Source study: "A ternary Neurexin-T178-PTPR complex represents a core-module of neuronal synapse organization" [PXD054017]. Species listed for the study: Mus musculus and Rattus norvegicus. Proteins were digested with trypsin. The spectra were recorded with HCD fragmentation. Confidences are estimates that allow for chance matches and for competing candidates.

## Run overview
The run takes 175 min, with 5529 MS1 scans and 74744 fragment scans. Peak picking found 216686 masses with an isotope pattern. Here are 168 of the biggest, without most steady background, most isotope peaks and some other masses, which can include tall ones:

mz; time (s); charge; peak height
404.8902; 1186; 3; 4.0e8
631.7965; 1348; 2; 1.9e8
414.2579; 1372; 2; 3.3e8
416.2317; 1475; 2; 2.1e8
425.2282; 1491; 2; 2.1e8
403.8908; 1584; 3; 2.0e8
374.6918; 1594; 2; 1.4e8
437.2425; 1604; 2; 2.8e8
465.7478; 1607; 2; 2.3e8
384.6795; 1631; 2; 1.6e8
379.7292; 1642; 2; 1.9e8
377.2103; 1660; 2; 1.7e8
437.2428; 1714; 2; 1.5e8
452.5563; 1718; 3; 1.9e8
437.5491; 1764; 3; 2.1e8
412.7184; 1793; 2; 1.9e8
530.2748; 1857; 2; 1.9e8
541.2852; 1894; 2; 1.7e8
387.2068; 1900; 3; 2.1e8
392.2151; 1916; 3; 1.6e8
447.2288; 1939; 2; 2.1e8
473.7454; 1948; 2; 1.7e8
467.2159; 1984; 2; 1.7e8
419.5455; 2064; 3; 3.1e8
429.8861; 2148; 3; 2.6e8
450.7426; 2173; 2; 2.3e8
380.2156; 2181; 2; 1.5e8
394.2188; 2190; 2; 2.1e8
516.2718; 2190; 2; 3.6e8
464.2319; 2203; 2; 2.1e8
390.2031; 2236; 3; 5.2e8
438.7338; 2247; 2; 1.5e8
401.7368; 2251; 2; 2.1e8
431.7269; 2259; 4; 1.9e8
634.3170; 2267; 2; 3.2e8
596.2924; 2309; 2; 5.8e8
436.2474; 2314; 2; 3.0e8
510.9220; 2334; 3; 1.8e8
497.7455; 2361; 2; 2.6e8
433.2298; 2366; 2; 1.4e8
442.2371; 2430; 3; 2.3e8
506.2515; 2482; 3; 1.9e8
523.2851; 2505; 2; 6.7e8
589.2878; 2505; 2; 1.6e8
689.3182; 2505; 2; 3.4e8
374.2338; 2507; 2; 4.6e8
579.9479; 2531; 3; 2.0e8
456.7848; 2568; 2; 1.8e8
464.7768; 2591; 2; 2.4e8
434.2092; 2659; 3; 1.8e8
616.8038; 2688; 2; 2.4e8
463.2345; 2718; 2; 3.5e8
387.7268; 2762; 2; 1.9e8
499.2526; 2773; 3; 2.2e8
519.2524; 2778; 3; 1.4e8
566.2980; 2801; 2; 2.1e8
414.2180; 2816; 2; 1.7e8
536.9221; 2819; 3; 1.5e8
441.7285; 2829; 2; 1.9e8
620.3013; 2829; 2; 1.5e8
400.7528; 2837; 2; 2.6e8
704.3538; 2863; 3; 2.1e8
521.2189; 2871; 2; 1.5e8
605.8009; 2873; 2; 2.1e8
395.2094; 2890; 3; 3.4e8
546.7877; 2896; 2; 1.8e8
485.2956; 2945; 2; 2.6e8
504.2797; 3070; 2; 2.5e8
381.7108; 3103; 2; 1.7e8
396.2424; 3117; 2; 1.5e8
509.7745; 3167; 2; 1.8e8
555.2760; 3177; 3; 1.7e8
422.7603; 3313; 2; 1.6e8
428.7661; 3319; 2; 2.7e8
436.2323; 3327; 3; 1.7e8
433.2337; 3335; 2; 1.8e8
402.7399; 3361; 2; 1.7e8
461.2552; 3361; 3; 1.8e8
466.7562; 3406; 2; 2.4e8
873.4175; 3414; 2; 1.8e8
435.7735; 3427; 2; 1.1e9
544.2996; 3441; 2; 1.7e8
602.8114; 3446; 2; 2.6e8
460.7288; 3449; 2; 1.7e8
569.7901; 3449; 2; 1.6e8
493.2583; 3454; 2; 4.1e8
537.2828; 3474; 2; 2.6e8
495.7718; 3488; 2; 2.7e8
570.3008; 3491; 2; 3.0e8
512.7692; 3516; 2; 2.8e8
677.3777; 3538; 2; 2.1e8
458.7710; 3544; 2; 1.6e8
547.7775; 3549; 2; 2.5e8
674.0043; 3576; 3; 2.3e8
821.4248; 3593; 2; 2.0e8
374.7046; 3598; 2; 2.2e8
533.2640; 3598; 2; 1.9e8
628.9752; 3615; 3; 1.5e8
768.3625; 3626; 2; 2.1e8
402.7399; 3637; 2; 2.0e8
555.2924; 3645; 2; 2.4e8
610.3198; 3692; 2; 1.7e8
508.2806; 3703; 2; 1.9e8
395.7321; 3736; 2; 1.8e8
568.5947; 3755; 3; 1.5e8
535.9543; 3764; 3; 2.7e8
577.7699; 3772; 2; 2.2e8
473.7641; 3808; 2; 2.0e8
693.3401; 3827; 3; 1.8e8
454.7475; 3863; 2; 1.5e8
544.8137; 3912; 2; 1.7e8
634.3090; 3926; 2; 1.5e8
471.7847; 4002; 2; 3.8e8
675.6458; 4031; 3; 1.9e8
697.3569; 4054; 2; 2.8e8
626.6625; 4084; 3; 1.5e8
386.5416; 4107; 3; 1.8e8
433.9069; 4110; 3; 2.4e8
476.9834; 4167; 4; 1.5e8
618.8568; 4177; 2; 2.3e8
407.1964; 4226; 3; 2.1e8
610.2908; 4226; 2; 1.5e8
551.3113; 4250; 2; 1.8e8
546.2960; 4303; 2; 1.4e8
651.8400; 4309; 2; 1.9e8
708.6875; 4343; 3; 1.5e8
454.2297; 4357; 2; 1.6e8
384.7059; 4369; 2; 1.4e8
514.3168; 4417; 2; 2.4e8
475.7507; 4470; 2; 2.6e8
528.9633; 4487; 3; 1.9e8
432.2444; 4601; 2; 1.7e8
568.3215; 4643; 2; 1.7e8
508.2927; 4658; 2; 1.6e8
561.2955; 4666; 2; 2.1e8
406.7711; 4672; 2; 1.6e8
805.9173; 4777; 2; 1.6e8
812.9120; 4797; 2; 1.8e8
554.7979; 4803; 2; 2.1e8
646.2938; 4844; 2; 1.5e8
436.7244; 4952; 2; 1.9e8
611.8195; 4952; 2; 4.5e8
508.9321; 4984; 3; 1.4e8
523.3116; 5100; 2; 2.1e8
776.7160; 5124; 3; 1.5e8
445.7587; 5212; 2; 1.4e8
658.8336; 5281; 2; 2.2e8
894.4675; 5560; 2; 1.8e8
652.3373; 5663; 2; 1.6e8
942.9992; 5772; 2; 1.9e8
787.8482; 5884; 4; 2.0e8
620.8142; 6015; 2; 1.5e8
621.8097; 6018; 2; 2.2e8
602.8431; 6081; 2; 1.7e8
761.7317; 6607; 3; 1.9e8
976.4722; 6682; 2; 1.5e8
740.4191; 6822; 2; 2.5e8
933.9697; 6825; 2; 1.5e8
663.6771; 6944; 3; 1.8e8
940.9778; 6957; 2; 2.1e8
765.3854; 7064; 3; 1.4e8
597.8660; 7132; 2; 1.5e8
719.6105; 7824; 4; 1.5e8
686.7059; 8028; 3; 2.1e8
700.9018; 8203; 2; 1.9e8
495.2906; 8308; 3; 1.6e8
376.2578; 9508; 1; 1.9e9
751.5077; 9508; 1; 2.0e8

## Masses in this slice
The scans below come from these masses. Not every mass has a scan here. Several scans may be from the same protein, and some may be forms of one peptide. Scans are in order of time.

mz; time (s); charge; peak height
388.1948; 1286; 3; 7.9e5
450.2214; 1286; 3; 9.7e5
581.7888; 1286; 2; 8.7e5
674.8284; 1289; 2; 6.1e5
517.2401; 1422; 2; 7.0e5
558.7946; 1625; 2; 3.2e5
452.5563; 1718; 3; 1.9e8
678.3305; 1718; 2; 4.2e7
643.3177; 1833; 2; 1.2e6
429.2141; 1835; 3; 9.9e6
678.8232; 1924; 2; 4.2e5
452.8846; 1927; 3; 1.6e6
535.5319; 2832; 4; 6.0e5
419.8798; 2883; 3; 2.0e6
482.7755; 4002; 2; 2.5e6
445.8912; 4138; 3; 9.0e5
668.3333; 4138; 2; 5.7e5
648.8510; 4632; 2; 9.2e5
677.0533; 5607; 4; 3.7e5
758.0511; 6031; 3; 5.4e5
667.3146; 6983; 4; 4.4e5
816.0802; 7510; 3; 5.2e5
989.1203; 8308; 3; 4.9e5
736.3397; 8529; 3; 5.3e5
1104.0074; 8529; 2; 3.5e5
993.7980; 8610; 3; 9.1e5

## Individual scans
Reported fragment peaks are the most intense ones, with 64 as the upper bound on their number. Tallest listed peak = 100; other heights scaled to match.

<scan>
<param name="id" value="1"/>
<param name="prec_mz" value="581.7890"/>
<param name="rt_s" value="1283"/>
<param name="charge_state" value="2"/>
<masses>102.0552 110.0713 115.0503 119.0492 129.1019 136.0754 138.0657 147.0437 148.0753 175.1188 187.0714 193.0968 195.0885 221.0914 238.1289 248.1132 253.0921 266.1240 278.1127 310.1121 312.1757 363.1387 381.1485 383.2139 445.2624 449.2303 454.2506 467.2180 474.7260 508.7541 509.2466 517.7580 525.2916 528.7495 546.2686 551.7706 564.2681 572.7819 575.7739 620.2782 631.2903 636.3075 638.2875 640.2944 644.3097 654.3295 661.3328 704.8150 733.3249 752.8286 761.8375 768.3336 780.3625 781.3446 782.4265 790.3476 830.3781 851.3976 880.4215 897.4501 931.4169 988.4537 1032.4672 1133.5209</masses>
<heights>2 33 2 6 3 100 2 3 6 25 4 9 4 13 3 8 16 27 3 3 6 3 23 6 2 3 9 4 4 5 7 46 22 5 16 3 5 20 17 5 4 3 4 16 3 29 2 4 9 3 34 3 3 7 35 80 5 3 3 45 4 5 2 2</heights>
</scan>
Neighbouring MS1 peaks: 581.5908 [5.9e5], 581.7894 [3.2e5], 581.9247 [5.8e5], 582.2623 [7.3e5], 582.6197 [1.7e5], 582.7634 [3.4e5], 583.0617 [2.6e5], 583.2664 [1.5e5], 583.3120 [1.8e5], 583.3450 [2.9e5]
Best candidate: AGHDKEAAAHR (99%)
Explained peaks:
102.06,immonium E
110.07,immonium H
175.12,y1
195.09,int(GH)
238.13,a3
248.11,b3-H2O
253.09,int(HD)
266.12,b3
310.11,int(GHD)
312.18,y2
363.14,b4-H2O
381.15,b4
383.21,y3
449.23,y8(2+)
454.25,y4
508.75,y9-H2O(2+)
509.25,b5
517.76,y9(2+)
525.29,y5
546.27,y10(2+)
572.78,precursor-H2O(2+)
620.28,b6-H2O
638.29,b6
654.33,y6
780.36,b8
782.43,y7
851.40,b9
880.42,y8-NH3
897.45,y8
988.45,b10

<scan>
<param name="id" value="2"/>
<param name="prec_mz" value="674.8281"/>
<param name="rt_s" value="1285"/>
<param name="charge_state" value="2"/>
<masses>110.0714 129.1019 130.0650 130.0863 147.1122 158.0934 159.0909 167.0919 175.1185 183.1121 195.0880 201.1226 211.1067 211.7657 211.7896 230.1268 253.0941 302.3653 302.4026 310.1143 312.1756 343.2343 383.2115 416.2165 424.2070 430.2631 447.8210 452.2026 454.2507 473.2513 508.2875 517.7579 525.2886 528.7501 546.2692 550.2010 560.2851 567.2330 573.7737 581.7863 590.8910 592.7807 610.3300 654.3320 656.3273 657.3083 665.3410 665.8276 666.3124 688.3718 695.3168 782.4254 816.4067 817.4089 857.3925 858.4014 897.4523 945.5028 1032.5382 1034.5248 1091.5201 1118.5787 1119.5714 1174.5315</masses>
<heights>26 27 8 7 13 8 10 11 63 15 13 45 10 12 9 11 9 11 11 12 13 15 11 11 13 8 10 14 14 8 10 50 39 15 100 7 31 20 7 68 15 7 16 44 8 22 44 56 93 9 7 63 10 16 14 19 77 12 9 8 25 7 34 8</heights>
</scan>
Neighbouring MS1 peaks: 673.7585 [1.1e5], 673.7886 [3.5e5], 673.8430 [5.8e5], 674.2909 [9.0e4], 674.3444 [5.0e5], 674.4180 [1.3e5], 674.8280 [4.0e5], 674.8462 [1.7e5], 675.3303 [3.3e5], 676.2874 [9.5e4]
Relative to scan 1, the neutral mass is about 186.08 Da heavier. Shared peaks include scan 1's y3, y4, y5, y6, y7, y8, y9(2+) and y10(2+). Shifted by that mass: that scan's b3 to 452.20 (b4 here), b4 to 567.23 (b5 here), b5 to 695.32 (b6 here), b10 to 1174.53 (b11 here).
Best candidate: WAGHDKEAAAHR (99%)
Explained peaks:
110.07,immonium H
158.09,y1-NH3
159.09,immonium W
167.09,int(GH-CO)
175.12,y1
195.09,int(GH)
230.13,a2
253.09,int(HD)
310.11,int(GHD)
312.18,y2
383.21,y3
424.21,a4
452.20,b4
454.25,y4
517.76,y9(2+)
525.29,y5
546.27,y10(2+)
567.23,b5
581.79,y11(2+)
654.33,y6
665.83,precursor-H2O(2+)
666.31,precursor-NH3(2+)
695.32,b6
782.43,y7
897.45,y8
1091.52,y10
1174.53,b11

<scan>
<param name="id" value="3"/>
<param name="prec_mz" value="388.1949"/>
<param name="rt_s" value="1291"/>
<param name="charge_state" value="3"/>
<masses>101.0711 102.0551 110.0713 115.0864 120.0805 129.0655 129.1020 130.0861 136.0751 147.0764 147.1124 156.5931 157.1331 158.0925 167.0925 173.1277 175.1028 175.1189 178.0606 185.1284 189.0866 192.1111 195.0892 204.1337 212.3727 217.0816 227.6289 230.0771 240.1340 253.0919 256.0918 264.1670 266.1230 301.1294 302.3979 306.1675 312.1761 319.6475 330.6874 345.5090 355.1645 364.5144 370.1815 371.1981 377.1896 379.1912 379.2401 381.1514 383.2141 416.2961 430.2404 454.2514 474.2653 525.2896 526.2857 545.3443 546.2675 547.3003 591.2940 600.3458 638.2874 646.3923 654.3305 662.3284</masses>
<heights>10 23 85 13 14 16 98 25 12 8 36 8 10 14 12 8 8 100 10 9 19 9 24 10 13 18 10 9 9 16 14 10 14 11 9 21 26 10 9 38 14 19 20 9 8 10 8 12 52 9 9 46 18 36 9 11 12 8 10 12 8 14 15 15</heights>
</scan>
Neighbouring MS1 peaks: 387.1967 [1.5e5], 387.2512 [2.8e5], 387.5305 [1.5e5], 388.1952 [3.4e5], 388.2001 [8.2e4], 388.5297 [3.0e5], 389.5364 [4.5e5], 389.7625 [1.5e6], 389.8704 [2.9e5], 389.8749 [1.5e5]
Same neutral mass as scan 1, at another charge and at about the same time. Shared peaks include that scan's b6, y1, y2, y3, y4, y5, y6 and y10(2+).
Best candidate: AGHDKEAAAHR (99%)
Explained peaks:
101.07,a2
102.06,immonium E
110.07,immonium H
129.07,b2
156.59,y2(2+)
158.09,y1-NH3
167.09,int(GH-CO)
175.12,y1
192.11,y3(2+)
195.09,int(GH)
227.63,y4(2+)
253.09,int(HD)
266.12,b3
312.18,y2
319.65,b6(2+)
345.51,y9(3+)
355.16,b7(2+)
364.51,y10(3+)
381.15,b4
383.21,y3
454.25,y4
525.29,y5
526.29,y5 13C
546.27,y10(2+)
638.29,b6
654.33,y6

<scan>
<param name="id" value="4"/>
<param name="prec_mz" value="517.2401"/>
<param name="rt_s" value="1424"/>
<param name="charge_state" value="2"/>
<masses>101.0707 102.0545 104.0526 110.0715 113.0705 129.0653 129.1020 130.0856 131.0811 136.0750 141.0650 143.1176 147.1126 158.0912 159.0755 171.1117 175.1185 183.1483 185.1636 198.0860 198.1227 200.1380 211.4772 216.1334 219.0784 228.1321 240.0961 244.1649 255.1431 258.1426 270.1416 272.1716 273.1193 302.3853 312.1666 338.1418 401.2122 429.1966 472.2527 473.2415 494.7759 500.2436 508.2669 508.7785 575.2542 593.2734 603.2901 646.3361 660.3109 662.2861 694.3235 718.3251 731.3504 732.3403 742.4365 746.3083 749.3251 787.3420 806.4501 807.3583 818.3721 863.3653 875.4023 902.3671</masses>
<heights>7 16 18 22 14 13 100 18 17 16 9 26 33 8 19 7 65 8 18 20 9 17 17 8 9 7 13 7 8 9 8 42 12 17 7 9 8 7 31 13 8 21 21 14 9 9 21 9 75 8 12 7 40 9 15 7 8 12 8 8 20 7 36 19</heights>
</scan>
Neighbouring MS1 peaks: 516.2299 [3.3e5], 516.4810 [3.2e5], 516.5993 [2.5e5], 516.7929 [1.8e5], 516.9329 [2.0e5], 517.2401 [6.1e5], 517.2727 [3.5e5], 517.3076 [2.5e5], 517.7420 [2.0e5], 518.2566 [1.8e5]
Best candidate: GTGSAGMAEPR (99%)
Explained peaks:
101.07,int(AG-CO)
102.05,immonium E
104.05,immonium M
129.07,int(AG)
131.08,a2
141.07,b2-H2O
158.09,y1-NH3
159.08,b2
175.12,y1
198.09,b3-H2O
255.14,y2-NH3
272.17,y2
273.12,int(GSAG)
401.21,y3
429.20,y9-H2O(2+)
472.25,y4
603.29,y5
660.31,y6
731.35,y7
818.37,y8
875.40,y9

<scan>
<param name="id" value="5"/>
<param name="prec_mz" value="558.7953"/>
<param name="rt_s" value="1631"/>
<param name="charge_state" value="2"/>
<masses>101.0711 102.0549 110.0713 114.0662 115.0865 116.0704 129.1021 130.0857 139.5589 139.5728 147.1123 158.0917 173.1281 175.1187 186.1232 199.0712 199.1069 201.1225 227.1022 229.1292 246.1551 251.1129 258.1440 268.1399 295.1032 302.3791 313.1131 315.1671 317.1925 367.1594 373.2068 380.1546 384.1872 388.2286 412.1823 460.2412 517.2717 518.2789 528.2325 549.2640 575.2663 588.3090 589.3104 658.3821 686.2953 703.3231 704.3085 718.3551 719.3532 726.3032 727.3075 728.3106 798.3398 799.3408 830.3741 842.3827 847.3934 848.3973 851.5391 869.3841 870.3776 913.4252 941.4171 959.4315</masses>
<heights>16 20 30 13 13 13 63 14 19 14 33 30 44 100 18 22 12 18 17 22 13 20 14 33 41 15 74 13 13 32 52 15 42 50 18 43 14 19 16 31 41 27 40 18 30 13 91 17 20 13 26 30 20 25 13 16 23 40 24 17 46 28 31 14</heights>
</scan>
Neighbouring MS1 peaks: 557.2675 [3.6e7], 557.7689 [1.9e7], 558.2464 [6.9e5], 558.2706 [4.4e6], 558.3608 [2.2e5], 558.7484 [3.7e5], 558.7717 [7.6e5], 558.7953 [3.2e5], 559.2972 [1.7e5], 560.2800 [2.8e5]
Best candidate: KERAEEQAR (75%); else other (25%)
Explained peaks:
101.07,immonium Q
102.05,immonium E
158.09,y1-NH3
175.12,y1
229.13,y2-NH3
246.16,y2
258.14,b2
686.30,y6-NH3
703.32,y6
842.38,y7-NH3

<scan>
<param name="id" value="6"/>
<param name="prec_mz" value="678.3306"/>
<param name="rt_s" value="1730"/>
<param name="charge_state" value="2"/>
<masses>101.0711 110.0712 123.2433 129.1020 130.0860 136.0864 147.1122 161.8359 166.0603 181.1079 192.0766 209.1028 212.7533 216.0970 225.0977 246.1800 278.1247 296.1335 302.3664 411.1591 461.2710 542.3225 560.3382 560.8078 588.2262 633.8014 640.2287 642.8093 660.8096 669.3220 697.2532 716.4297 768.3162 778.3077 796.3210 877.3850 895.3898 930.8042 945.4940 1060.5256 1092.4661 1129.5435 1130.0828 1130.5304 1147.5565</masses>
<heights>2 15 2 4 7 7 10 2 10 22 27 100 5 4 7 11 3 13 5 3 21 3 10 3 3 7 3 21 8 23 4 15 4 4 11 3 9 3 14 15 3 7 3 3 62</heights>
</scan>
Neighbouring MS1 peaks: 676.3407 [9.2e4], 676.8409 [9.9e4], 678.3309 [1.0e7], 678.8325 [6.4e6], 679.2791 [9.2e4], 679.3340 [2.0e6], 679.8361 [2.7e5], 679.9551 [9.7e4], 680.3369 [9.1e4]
Best candidate: AHSDGGDGVVSQVK (99%)
Explained peaks:
101.07,immonium Q
110.07,immonium H
129.10,y1-H2O
130.09,y1-NH3
147.11,y1
181.11,a2
209.10,b2
216.10,int(SQ)
225.10,int(HS)
246.18,y2
278.12,b3-H2O
296.13,b3
411.16,b4
461.27,y4
542.32,y5-H2O
560.34,y5
633.80,y13-H2O(2+)
640.23,b7
642.81,y13(2+)
669.32,precursor-H2O(2+)
697.25,b8
716.43,y7
768.32,a9
778.31,b9-H2O
796.32,b9
877.39,b10-H2O
895.39,b10
945.49,y10
1060.53,y11
1092.47,b12-H2O
1129.54,y12-H2O
1130.53,y12-NH3
1147.56,y12

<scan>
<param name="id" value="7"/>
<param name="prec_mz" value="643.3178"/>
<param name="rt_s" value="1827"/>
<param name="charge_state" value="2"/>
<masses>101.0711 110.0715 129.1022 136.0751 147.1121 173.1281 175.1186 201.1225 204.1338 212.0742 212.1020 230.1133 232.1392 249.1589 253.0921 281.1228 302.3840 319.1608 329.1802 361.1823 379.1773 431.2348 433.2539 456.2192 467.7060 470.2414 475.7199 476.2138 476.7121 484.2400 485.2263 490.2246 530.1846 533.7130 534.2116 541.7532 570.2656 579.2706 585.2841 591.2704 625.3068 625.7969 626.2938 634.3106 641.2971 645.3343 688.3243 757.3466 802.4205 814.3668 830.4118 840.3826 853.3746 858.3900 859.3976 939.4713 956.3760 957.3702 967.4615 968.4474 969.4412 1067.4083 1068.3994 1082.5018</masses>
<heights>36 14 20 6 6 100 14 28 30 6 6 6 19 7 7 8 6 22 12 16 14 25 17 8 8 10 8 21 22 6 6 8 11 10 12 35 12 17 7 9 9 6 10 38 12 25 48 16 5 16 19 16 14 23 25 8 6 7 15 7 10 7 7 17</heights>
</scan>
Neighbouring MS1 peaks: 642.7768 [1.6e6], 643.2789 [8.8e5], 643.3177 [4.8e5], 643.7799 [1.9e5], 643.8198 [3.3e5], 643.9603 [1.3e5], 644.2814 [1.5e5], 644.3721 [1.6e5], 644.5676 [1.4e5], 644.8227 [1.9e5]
Best candidate: LYRPDGQHDGK (99%)
Explained peaks:
101.07,immonium Q
110.07,immonium H
129.10,y1-H2O
136.08,immonium Y
147.11,y1
204.13,y2
249.16,a2
319.16,y3
433.25,b3
456.22,y4
475.72,b8-NH3(2+)
484.24,b8(2+)
541.75,b9(2+)
570.27,b10(2+)
634.31,precursor-H2O(2+)
641.30,y6
645.33,b5
802.42,a7
830.41,b7
853.37,y8
939.47,a8
967.46,b8
1082.50,b9

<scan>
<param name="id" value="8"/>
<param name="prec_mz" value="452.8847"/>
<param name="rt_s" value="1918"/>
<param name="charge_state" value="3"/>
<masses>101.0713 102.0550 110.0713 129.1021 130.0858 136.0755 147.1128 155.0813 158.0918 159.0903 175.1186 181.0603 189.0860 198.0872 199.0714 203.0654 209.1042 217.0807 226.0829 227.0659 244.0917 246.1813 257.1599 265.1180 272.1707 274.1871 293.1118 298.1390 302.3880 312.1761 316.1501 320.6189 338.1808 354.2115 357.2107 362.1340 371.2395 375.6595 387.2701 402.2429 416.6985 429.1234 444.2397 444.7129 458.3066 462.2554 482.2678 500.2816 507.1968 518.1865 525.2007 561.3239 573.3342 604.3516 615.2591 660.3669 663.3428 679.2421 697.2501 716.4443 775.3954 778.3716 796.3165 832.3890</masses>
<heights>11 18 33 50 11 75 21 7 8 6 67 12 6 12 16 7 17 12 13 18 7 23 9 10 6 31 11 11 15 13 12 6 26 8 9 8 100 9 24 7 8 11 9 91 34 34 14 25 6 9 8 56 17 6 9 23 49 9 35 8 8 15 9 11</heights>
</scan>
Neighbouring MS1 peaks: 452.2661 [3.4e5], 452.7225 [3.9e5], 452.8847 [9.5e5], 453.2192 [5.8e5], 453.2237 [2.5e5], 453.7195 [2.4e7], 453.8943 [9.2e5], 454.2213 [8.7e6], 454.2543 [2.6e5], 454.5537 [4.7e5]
Compared with scan 6, this peptide measures about 0.99 Da heavier. Recurring here: scan 6's b2, b8, b9, y1 and y2. Shifted by that mass: that scan's y4 to 462.26, y5 to 561.32.
Best candidate: AHSDGGDGVVSQ[Deamidated]VK (98%)
Explained peaks:
110.07,immonium H
129.10,y1-H2O
130.09,y1-NH3
147.11,y1
209.10,b2
246.18,y2
298.14,int(VSQ[Deamidated]-H2O)
316.15,int(VSQ[Deamidated])
320.62,b7(2+)
357.21,y3-H2O
444.24,y4-H2O
462.26,y4
507.20,b6-H2O
525.20,b6
561.32,y5
679.24,b8-H2O
697.25,b8
796.32,b9

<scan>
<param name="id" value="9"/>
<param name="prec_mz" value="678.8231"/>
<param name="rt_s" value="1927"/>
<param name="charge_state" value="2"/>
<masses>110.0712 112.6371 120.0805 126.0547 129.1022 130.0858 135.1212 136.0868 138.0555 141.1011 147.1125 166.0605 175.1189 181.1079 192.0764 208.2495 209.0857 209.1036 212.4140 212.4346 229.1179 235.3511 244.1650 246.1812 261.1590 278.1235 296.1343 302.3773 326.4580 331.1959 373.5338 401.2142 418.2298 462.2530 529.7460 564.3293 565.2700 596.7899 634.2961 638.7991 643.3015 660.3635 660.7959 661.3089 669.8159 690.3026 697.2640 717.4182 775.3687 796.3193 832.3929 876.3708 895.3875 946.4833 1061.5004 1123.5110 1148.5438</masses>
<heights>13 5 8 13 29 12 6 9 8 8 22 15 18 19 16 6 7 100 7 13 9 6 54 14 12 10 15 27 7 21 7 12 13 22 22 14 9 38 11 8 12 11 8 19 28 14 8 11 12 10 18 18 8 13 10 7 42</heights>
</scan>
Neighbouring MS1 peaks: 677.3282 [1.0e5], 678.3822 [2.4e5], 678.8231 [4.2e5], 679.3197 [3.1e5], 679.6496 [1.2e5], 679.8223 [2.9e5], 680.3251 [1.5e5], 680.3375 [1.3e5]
The same neutral mass as scan 8, in a different charge state and at about the same time. Recurring here: scan 8's b2, b8, b9, y1, y2 and y4.
Best candidate: AHSDGGDGVVSQ[Deamidated]VK (98%)
Explained peaks:
110.07,immonium H
129.10,y1-H2O
130.09,y1-NH3
147.11,y1
181.11,a2
209.10,b2
229.12,int(Q[Deamidated]V)
246.18,y2
278.12,b3-H2O
296.13,b3
462.25,y4
634.30,y13-H2O(2+)
643.30,y13(2+)
669.82,precursor-H2O(2+)
697.26,b8
717.42,y7
796.32,b9
895.39,b10
946.48,y10
1061.50,y11
1148.54,y12

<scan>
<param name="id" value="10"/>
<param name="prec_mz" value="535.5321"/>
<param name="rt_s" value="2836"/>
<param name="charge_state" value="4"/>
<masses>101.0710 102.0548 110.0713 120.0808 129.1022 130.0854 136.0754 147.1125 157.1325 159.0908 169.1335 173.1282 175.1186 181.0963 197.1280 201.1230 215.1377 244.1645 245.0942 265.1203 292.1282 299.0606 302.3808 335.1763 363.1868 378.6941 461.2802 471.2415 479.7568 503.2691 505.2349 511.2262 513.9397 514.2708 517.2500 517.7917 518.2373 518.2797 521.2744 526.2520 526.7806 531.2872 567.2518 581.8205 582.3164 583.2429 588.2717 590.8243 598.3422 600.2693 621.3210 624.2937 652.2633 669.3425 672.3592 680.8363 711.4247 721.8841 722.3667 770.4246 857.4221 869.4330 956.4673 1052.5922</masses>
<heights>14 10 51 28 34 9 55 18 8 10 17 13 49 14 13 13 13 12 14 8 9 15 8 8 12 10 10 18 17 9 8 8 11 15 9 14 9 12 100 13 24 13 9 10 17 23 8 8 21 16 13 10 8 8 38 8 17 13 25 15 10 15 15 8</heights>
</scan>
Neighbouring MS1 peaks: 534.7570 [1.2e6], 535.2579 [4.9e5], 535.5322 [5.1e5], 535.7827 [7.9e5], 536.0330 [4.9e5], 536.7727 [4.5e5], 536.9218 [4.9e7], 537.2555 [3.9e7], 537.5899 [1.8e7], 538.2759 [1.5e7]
Best candidate: QSQANAPVYQQNVLHTGKR (99%)
Explained peaks:
101.07,a1
110.07,immonium H
136.08,immonium Y
169.13,int(PV-CO)
175.12,y1
197.13,int(PV)
292.13,int(YQ)
461.28,y4
511.23,b5-H2O
513.94,y13(3+)
514.27,y13(3+) 13C
517.79,y9-H2O(2+)
518.28,y9-NH3(2+)
531.29,precursor-NH3(4+)
581.82,y10-H2O(2+)
582.32,y10-NH3(2+)
583.24,b6-NH3
590.82,y10(2+)
598.34,y5
600.27,b6
672.36,y11(2+)
711.42,y6
721.88,y12(2+)
770.42,y13(2+)
1052.59,y9

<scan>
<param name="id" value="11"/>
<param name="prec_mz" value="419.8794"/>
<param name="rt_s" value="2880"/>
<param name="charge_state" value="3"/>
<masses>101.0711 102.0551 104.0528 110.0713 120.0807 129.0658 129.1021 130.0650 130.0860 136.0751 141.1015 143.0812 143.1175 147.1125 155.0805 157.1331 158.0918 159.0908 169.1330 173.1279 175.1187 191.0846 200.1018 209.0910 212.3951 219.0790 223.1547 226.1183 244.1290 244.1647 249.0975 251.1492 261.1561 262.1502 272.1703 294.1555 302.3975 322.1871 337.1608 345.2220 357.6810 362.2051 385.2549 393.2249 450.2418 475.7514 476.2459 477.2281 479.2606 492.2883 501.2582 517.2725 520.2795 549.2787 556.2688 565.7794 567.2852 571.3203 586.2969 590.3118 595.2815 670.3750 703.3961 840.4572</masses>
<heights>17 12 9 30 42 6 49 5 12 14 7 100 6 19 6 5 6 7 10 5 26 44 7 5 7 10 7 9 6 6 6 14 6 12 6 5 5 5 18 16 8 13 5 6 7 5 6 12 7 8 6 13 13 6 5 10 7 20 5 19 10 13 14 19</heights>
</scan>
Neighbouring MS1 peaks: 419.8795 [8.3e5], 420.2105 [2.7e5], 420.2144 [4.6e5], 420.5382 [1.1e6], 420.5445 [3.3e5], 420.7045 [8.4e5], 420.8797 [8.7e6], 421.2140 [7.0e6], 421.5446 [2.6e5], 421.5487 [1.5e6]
Best candidate: unidentified

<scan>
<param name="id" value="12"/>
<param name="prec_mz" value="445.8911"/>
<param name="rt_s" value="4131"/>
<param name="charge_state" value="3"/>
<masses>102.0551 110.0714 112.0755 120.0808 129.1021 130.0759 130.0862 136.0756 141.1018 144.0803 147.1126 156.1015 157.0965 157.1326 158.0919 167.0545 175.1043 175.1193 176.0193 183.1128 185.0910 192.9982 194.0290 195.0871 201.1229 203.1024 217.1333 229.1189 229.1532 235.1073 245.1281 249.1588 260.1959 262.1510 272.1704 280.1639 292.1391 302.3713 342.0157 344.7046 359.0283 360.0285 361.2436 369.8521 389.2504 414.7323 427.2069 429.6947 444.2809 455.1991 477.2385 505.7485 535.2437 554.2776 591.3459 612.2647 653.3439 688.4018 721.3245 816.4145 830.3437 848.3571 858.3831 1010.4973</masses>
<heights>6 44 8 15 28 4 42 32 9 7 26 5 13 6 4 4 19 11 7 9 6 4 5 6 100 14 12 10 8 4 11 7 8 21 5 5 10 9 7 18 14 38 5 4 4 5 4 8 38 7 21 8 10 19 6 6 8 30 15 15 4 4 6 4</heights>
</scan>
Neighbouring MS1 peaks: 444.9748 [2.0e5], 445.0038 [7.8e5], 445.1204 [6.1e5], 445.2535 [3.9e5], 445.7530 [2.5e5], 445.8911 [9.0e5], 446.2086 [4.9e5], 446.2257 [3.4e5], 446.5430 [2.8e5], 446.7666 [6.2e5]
Best candidate: DLPGHYYETLK (99%)
Explained peaks:
102.06,immonium E
110.07,immonium H
129.10,y1-H2O
130.09,y1-NH3
136.08,immonium Y
147.11,y1
195.09,int(GH)
201.12,a2
229.12,b2
260.20,y2
292.14,int(PGH)
361.24,y3
369.85,y9(3+)
455.20,int(PGHY)
477.24,y7(2+)
505.75,y8(2+)
554.28,y9(2+)
653.34,y5
816.41,y6
1010.50,y8

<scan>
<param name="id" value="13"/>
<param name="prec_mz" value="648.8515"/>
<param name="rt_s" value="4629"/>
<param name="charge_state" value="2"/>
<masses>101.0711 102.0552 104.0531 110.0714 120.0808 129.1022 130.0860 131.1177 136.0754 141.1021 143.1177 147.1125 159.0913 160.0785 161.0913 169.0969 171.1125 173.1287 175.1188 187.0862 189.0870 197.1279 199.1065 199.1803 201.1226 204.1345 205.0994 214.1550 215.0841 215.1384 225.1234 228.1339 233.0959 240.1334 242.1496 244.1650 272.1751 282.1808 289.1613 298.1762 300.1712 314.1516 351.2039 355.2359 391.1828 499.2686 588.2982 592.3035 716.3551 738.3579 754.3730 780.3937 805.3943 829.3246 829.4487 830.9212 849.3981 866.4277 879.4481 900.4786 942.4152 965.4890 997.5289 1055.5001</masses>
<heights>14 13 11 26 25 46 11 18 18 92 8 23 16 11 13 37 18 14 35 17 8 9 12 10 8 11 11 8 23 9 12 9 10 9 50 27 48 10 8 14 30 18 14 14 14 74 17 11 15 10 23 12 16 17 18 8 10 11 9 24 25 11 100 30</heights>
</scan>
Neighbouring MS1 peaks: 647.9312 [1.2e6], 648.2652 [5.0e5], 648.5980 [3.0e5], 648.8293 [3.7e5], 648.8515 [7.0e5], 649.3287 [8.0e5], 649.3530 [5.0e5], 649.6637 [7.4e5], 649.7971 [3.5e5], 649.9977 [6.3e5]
Best candidate: IWPALQSQEPK (99%)
Explained peaks:
101.07,immonium Q
102.06,immonium E
129.10,y1-H2O
130.09,y1-NH3
147.11,y1
159.09,immonium W
244.17,y2
272.18,a2
282.18,int(PAL)
300.17,b2
499.27,y9(2+)
588.30,y5
592.30,y10(2+)
716.36,y6
900.48,y8
997.53,y9

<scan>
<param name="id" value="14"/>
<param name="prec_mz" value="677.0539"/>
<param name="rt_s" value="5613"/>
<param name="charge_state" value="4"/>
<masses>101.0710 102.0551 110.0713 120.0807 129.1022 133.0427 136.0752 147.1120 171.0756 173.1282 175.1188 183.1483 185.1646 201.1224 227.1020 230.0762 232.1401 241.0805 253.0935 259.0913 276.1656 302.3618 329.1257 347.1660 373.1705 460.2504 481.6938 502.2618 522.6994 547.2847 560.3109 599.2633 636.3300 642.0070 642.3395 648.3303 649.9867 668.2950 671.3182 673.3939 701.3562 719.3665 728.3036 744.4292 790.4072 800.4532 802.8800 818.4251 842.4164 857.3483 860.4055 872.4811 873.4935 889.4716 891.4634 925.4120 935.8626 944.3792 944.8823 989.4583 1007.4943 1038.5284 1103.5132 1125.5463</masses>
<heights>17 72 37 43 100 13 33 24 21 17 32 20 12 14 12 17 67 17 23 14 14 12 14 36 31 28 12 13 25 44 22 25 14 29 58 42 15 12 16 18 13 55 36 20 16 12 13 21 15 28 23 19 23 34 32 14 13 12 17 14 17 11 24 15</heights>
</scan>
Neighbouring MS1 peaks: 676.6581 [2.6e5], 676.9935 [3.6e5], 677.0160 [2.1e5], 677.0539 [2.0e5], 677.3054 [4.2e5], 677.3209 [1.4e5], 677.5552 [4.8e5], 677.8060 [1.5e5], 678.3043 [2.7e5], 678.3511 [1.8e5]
Best candidate: KDEPEEEEDDEDDLKAVATSLDGR (99%)
Explained peaks:
102.06,immonium E
175.12,y1
227.10,b2-NH3
232.14,y2
347.17,y3
373.17,b3
460.25,y4
547.28,y5
599.26,b5
648.33,y6
701.36,y7-H2O
719.37,y7
728.30,b6
802.88,y15(2+)
818.43,y8
857.35,b7
860.41,y16(2+)
889.47,y9
935.86,b16-NH3(2+)
944.38,b16(2+)
944.88,b16(2+) 13C
989.46,y18(2+)

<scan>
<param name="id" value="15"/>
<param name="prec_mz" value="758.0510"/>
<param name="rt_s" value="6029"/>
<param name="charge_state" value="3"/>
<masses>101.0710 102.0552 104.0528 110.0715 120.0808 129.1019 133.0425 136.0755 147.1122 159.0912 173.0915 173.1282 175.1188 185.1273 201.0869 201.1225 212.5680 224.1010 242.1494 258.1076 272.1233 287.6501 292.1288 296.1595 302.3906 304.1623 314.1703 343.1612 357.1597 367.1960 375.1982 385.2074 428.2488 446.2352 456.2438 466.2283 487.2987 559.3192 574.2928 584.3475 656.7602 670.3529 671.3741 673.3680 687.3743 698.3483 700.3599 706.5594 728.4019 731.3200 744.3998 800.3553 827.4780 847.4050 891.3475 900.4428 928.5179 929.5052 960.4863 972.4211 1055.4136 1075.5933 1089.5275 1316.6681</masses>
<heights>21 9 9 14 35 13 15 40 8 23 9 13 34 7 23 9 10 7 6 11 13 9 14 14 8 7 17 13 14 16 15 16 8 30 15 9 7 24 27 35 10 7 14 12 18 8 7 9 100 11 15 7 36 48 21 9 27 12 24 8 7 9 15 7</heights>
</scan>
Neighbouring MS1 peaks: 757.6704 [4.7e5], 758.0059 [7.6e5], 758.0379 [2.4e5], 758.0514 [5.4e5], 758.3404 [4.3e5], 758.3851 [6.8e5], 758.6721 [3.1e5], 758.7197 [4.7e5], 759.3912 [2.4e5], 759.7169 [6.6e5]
Best candidate: EALAAPMQSGPGSFTVGSPAQLR (99%)
Explained peaks:
101.07,immonium Q
102.06,a1
104.05,immonium M
120.08,immonium F
173.09,a2
173.13,int(TV-CO)
175.12,y1
185.13,int(AL)
201.09,b2
201.12,int(TV)
242.15,int(QL)
292.13,int(GSF)
296.16,b3-H2O
314.17,b3
357.16,int(PMQ)
367.20,b4-H2O
385.21,b4
428.25,a5
456.24,b5
487.30,y4
584.35,y5
671.37,y6
728.40,y7
827.48,y8
900.44,y18-NH3(2+)
928.52,y9
1075.59,y10

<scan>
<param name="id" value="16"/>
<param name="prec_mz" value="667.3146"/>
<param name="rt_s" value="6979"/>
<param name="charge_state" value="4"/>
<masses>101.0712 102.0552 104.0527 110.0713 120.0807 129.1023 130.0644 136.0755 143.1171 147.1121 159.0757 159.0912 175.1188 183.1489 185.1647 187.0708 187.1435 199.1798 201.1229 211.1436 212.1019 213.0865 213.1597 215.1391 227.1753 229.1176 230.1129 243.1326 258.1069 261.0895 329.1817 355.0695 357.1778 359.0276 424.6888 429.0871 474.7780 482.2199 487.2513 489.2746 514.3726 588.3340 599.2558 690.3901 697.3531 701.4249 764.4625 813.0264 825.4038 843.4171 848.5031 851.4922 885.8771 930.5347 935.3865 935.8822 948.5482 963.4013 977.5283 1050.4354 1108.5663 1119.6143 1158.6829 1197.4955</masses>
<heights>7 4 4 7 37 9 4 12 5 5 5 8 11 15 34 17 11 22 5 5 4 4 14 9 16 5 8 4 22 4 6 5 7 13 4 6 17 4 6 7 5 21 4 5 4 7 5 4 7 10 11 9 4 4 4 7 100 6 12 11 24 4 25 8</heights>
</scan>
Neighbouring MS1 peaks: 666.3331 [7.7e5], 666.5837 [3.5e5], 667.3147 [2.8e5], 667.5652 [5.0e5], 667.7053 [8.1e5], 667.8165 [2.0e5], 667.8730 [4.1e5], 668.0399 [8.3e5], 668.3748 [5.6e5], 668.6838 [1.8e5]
Best candidate: IVETLIQHSDWFFSDDEDKGER (90%)
Explained peaks:
101.07,immonium Q
102.06,immonium E
110.07,immonium H
120.08,immonium F
159.09,immonium W
175.12,y1
185.16,a2
213.16,b2
424.69,y7(2+)
489.27,y4
599.26,y10(2+)
843.42,b14-H2O(2+)
935.39,y15(2+)
935.88,y15(2+) 13C
963.40,y8
1050.44,y9
1197.50,y10
Likely interfering peptide: GEAVGSITQPLPSSYLIIR, charge 3, m/z 667.71; its peaks: b2 187.07, b3 258.11, b4 357.18, y4 514.37, y6 764.46, y7 851.49, y8 948.55, y10 1158.68

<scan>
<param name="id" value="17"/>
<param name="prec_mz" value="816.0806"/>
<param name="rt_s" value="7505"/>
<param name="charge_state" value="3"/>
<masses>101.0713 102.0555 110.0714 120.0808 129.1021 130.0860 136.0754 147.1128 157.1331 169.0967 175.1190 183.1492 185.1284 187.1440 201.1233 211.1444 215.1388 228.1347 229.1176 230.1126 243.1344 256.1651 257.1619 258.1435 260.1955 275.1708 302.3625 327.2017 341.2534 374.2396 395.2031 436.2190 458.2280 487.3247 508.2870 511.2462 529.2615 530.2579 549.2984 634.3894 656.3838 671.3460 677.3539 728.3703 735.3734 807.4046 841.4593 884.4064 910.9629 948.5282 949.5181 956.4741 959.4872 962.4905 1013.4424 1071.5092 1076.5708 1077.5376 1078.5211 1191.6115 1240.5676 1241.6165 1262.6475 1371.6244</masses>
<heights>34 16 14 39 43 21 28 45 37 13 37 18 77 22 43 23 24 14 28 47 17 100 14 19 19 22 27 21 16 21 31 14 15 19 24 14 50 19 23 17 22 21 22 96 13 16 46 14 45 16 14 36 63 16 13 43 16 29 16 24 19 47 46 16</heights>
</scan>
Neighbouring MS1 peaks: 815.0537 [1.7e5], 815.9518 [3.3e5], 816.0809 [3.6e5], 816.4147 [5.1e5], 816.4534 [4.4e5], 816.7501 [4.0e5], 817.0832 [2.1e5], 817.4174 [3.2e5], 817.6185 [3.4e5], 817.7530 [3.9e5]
Best candidate: DLTQAPPPSGLQGLDDIGYIGYR (99%)
Explained peaks:
101.07,immonium Q
136.08,immonium Y
169.10,int(AP)
175.12,y1
187.14,int(LT-CO)
201.12,a2
215.14,int(LT)
229.12,b2
230.11,int(TQ)
258.14,int(SGL)
395.20,y3
436.22,int(PPPSG)
458.23,b4
508.29,y4
511.25,b5-H2O
529.26,b5
530.26,b5 13C
549.30,int(PPPSGL)
671.35,y5
728.37,y6
841.46,y7
910.96,y17(2+)
956.47,y8
959.49,y18(2+)
1071.51,y9
1241.62,y11
1262.65,b13
Likely interfering peptide: LAALADQWQFLVQK, charge 2, m/z 815.95; its peaks: y1 147.11, b2 185.13, b3 256.17, y2 275.17, y3 374.24, y4 487.32, y5 634.39, y7 948.53, y9 1191.61

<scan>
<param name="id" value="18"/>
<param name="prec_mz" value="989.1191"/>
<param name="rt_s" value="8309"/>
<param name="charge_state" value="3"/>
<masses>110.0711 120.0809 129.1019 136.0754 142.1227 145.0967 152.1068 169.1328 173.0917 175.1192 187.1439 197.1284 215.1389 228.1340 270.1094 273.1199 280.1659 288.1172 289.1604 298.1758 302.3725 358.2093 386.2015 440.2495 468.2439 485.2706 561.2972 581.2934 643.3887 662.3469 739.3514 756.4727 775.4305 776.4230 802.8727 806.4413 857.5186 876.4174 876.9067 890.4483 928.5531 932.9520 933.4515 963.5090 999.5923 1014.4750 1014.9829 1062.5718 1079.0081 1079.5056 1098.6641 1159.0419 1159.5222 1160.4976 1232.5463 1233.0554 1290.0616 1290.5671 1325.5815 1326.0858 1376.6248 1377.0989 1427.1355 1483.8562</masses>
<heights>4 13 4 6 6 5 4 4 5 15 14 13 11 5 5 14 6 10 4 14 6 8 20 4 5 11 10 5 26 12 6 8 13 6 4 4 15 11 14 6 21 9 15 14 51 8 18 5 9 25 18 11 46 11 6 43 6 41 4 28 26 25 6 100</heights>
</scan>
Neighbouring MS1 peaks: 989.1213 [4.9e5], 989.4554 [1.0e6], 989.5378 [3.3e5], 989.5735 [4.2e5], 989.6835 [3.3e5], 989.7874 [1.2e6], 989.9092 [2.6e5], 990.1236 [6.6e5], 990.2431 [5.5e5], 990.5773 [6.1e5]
Best candidate: LTTADFC[Carbamidomethyl]EYLFQAEDRDDMLGWIR (99%)
Explained peaks:
120.08,immonium F
136.08,immonium Y
175.12,y1
187.14,a2
197.13,b2-H2O
215.14,b2
298.18,b3-H2O
581.29,y9(2+)
775.43,y6
776.42,y6 13C
802.87,y13(2+)
876.42,y14(2+)
876.91,y14(2+) 13C
890.45,y7
932.95,y15(2+)
933.45,y15(2+) 13C
1014.48,y16(2+)
1014.98,y16(2+) 13C
1079.01,y17(2+)
1159.04,y18(2+)
1232.55,y19(2+)
1290.06,y20(2+)
1325.58,y21(2+)

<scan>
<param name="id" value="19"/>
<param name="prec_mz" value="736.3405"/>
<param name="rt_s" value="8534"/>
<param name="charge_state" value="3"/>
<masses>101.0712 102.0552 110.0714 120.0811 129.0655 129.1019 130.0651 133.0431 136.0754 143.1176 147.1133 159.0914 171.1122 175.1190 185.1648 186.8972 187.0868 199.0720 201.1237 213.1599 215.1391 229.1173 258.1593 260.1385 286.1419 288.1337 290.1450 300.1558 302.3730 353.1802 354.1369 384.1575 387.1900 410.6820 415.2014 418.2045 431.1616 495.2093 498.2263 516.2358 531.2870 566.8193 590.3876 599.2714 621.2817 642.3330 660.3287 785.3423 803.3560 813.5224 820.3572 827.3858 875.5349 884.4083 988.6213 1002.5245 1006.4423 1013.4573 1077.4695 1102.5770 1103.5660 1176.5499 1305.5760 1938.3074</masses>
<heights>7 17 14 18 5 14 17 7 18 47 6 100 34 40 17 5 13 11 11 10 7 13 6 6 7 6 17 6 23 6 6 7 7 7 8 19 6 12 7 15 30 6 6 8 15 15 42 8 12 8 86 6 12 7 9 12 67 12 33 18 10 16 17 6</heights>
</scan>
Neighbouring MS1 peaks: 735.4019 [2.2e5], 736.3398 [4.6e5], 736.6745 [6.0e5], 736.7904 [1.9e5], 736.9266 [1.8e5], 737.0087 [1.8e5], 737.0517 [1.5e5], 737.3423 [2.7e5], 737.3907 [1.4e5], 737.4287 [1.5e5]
Best candidate: GLDTETWVEVAWC[Carbamidomethyl]ELQDR (99%)
Explained peaks:
101.07,immonium Q
102.06,immonium E
133.04,immonium C(cam)
143.12,a2
159.09,immonium W
171.11,b2
175.12,y1
201.12,int(LD-CO)
229.12,int(LD)
260.14,int(TW-CO)
286.14,b3
288.13,int(TW)
290.15,y2
300.16,int(EVA)
387.19,b4
410.68,y6(2+)
415.20,int(WVE)
418.20,y3
495.21,y7-NH3(2+)
498.23,b5-H2O
516.24,b5
531.29,y4
599.27,b6-H2O
642.33,y5-H2O
660.33,y5
785.34,b7-H2O
803.36,b7
820.36,y6
884.41,b8-H2O
1006.44,y7
1013.46,b9-H2O
1077.47,y8
1176.55,y9
1305.58,y10

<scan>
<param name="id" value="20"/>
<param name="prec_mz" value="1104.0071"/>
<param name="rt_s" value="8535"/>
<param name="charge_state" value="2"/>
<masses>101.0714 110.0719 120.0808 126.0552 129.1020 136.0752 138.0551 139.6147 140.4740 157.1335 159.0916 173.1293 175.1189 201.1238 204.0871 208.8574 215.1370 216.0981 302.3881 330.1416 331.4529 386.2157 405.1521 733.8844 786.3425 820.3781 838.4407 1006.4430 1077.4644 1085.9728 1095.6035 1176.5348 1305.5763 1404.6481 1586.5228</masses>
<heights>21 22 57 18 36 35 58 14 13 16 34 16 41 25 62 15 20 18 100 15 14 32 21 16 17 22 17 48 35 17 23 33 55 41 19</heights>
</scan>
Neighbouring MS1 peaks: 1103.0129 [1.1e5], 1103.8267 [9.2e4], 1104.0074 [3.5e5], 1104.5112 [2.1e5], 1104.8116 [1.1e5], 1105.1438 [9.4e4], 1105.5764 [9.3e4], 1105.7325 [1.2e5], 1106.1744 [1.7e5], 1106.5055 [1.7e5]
Same neutral mass as scan 19, in a different charge state and at about the same time. The peaks in common include scan 19's y1, y7, y8, y9 and y10.
Best candidate: GLDTETWVEVAWC[Carbamidomethyl]ELQDR (90%)
Explained peaks:
101.07,immonium Q
159.09,immonium W
175.12,y1
820.38,y6
1006.44,y7
1077.46,y8
1176.53,y9
1305.58,y10
1404.65,y11

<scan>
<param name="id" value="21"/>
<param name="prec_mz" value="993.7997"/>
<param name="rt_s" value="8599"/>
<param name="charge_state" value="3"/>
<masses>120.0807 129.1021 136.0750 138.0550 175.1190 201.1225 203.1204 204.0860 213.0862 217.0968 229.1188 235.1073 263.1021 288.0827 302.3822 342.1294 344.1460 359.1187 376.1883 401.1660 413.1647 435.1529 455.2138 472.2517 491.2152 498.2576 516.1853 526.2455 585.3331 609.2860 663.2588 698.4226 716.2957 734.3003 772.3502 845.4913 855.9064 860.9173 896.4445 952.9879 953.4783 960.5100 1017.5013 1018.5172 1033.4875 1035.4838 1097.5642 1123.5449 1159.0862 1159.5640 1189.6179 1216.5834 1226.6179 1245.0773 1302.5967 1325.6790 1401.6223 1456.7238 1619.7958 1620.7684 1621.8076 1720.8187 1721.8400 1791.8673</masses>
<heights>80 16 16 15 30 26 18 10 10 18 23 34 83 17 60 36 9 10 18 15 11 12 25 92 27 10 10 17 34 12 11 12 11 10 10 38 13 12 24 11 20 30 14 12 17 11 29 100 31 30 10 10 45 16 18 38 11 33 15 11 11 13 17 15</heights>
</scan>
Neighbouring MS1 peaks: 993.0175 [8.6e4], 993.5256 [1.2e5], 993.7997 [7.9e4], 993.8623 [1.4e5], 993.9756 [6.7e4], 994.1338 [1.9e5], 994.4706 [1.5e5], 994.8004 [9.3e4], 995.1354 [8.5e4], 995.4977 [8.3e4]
Best candidate: FDLDGDAPDEIATYMVEHDFILPAER (99%)
Explained peaks:
120.08,immonium F
136.08,immonium Y
175.12,y1
201.12,int(DL-CO)
213.09,int(PD)
229.12,int(DL)
235.11,a2
263.10,b2
288.08,int(DGD)
342.13,int(PDE)
344.15,int(DLD)
359.12,int(DGDA)
376.19,b3
401.17,int(DLDG)
413.16,int(APDE)
455.21,y4-NH3
472.25,y4
491.22,b4
526.25,int(PDEIA)
585.33,y5
663.26,b6
698.42,y6
716.30,b7-H2O
734.30,b7
845.49,y7
860.92,y14(2+)
896.44,y15(2+)
952.99,y16(2+)
953.48,y16(2+) 13C
960.51,y8
1017.50,y17(2+)
1097.56,y9
1123.54,y19(2+)
1159.09,y20(2+)
1216.58,y21(2+)
1226.62,y10
1245.08,y22(2+)
1302.60,y23(2+)
1325.68,y11
1456.72,y12
1619.80,y13
1720.82,y14
1721.84,y14 13C
1791.87,y15

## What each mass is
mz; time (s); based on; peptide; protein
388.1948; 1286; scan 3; AGHDKEAAAHR; Cntn1
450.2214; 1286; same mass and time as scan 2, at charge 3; WAGHDKEAAAHR; Cntn1
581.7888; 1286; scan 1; AGHDKEAAAHR; Cntn1
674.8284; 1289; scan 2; WAGHDKEAAAHR; Cntn1
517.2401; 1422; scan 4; GTGSAGMAEPR; Wnk2
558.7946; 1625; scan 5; KERAEEQAR (uncertain); -
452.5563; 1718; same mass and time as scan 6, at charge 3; AHSDGGDGVVSQVK; Cntn1
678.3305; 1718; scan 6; AHSDGGDGVVSQVK; Cntn1
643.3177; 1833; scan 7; LYRPDGQHDGK; Cntn1
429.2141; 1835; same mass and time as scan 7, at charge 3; LYRPDGQHDGK; Cntn1
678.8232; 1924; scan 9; AHSDGGDGVVSQ[Deamidated]VK; Cntn1
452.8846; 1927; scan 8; AHSDGGDGVVSQ[Deamidated]VK; Cntn1
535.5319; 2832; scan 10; QSQANAPVYQQNVLHTGKR; Wnk2
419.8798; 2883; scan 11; unknown; -
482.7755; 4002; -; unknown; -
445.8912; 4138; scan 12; DLPGHYYETLK; Arhgap23
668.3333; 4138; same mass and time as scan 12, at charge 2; DLPGHYYETLK; Arhgap23
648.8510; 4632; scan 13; IWPALQSQEPK; Wnk2
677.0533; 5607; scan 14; KDEPEEEEDDEDDLKAVATSLDGR; Wnk2
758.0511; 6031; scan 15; EALAAPMQSGPGSFTVGSPAQLR; Wnk2
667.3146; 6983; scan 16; IVETLIQHSDWFFSDDEDKGER; Arhgap23
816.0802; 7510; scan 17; DLTQAPPPSGLQGLDDIGYIGYR; Arhgap23
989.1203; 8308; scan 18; LTTADFC[Carbamidomethyl]EYLFQAEDRDDMLGWIR; Arhgap23
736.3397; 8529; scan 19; GLDTETWVEVAWC[Carbamidomethyl]ELQDR; Wnk2 (or a close relative)
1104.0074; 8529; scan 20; GLDTETWVEVAWC[Carbamidomethyl]ELQDR; Wnk2 (or a close relative)
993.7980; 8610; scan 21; FDLDGDAPDEIATYMVEHDFILPAER; Wnk2

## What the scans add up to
- Scans 1, 2, 3, 6, 7, 8 and 9: 4 peptides of Contactin-1 (Cntn1, P12960). These scans cover residues 847-858, 945-955 and 980-993 of its 1020 residues.
- Scans 4, 10, 13, 14, 15, 19, 20 and 21: 7 peptides of Serine/threonine-protein kinase WNK2 (Wnk2, Q3UH66). These scans cover residues 20-30, 170-193, 212-229, 546-556, 1166-1191, 1241-1259 and 1644-1666 of its 2149 residues. 1 of the peptides could also come from a close relative.
- Scans 12, 16, 17 and 18: 4 peptides of Rho GTPase-activating protein 23 (Arhgap23, Q69ZH9). These scans cover residues 396-418, 774-797, 1019-1029 and 1081-1102 of its 1483 residues.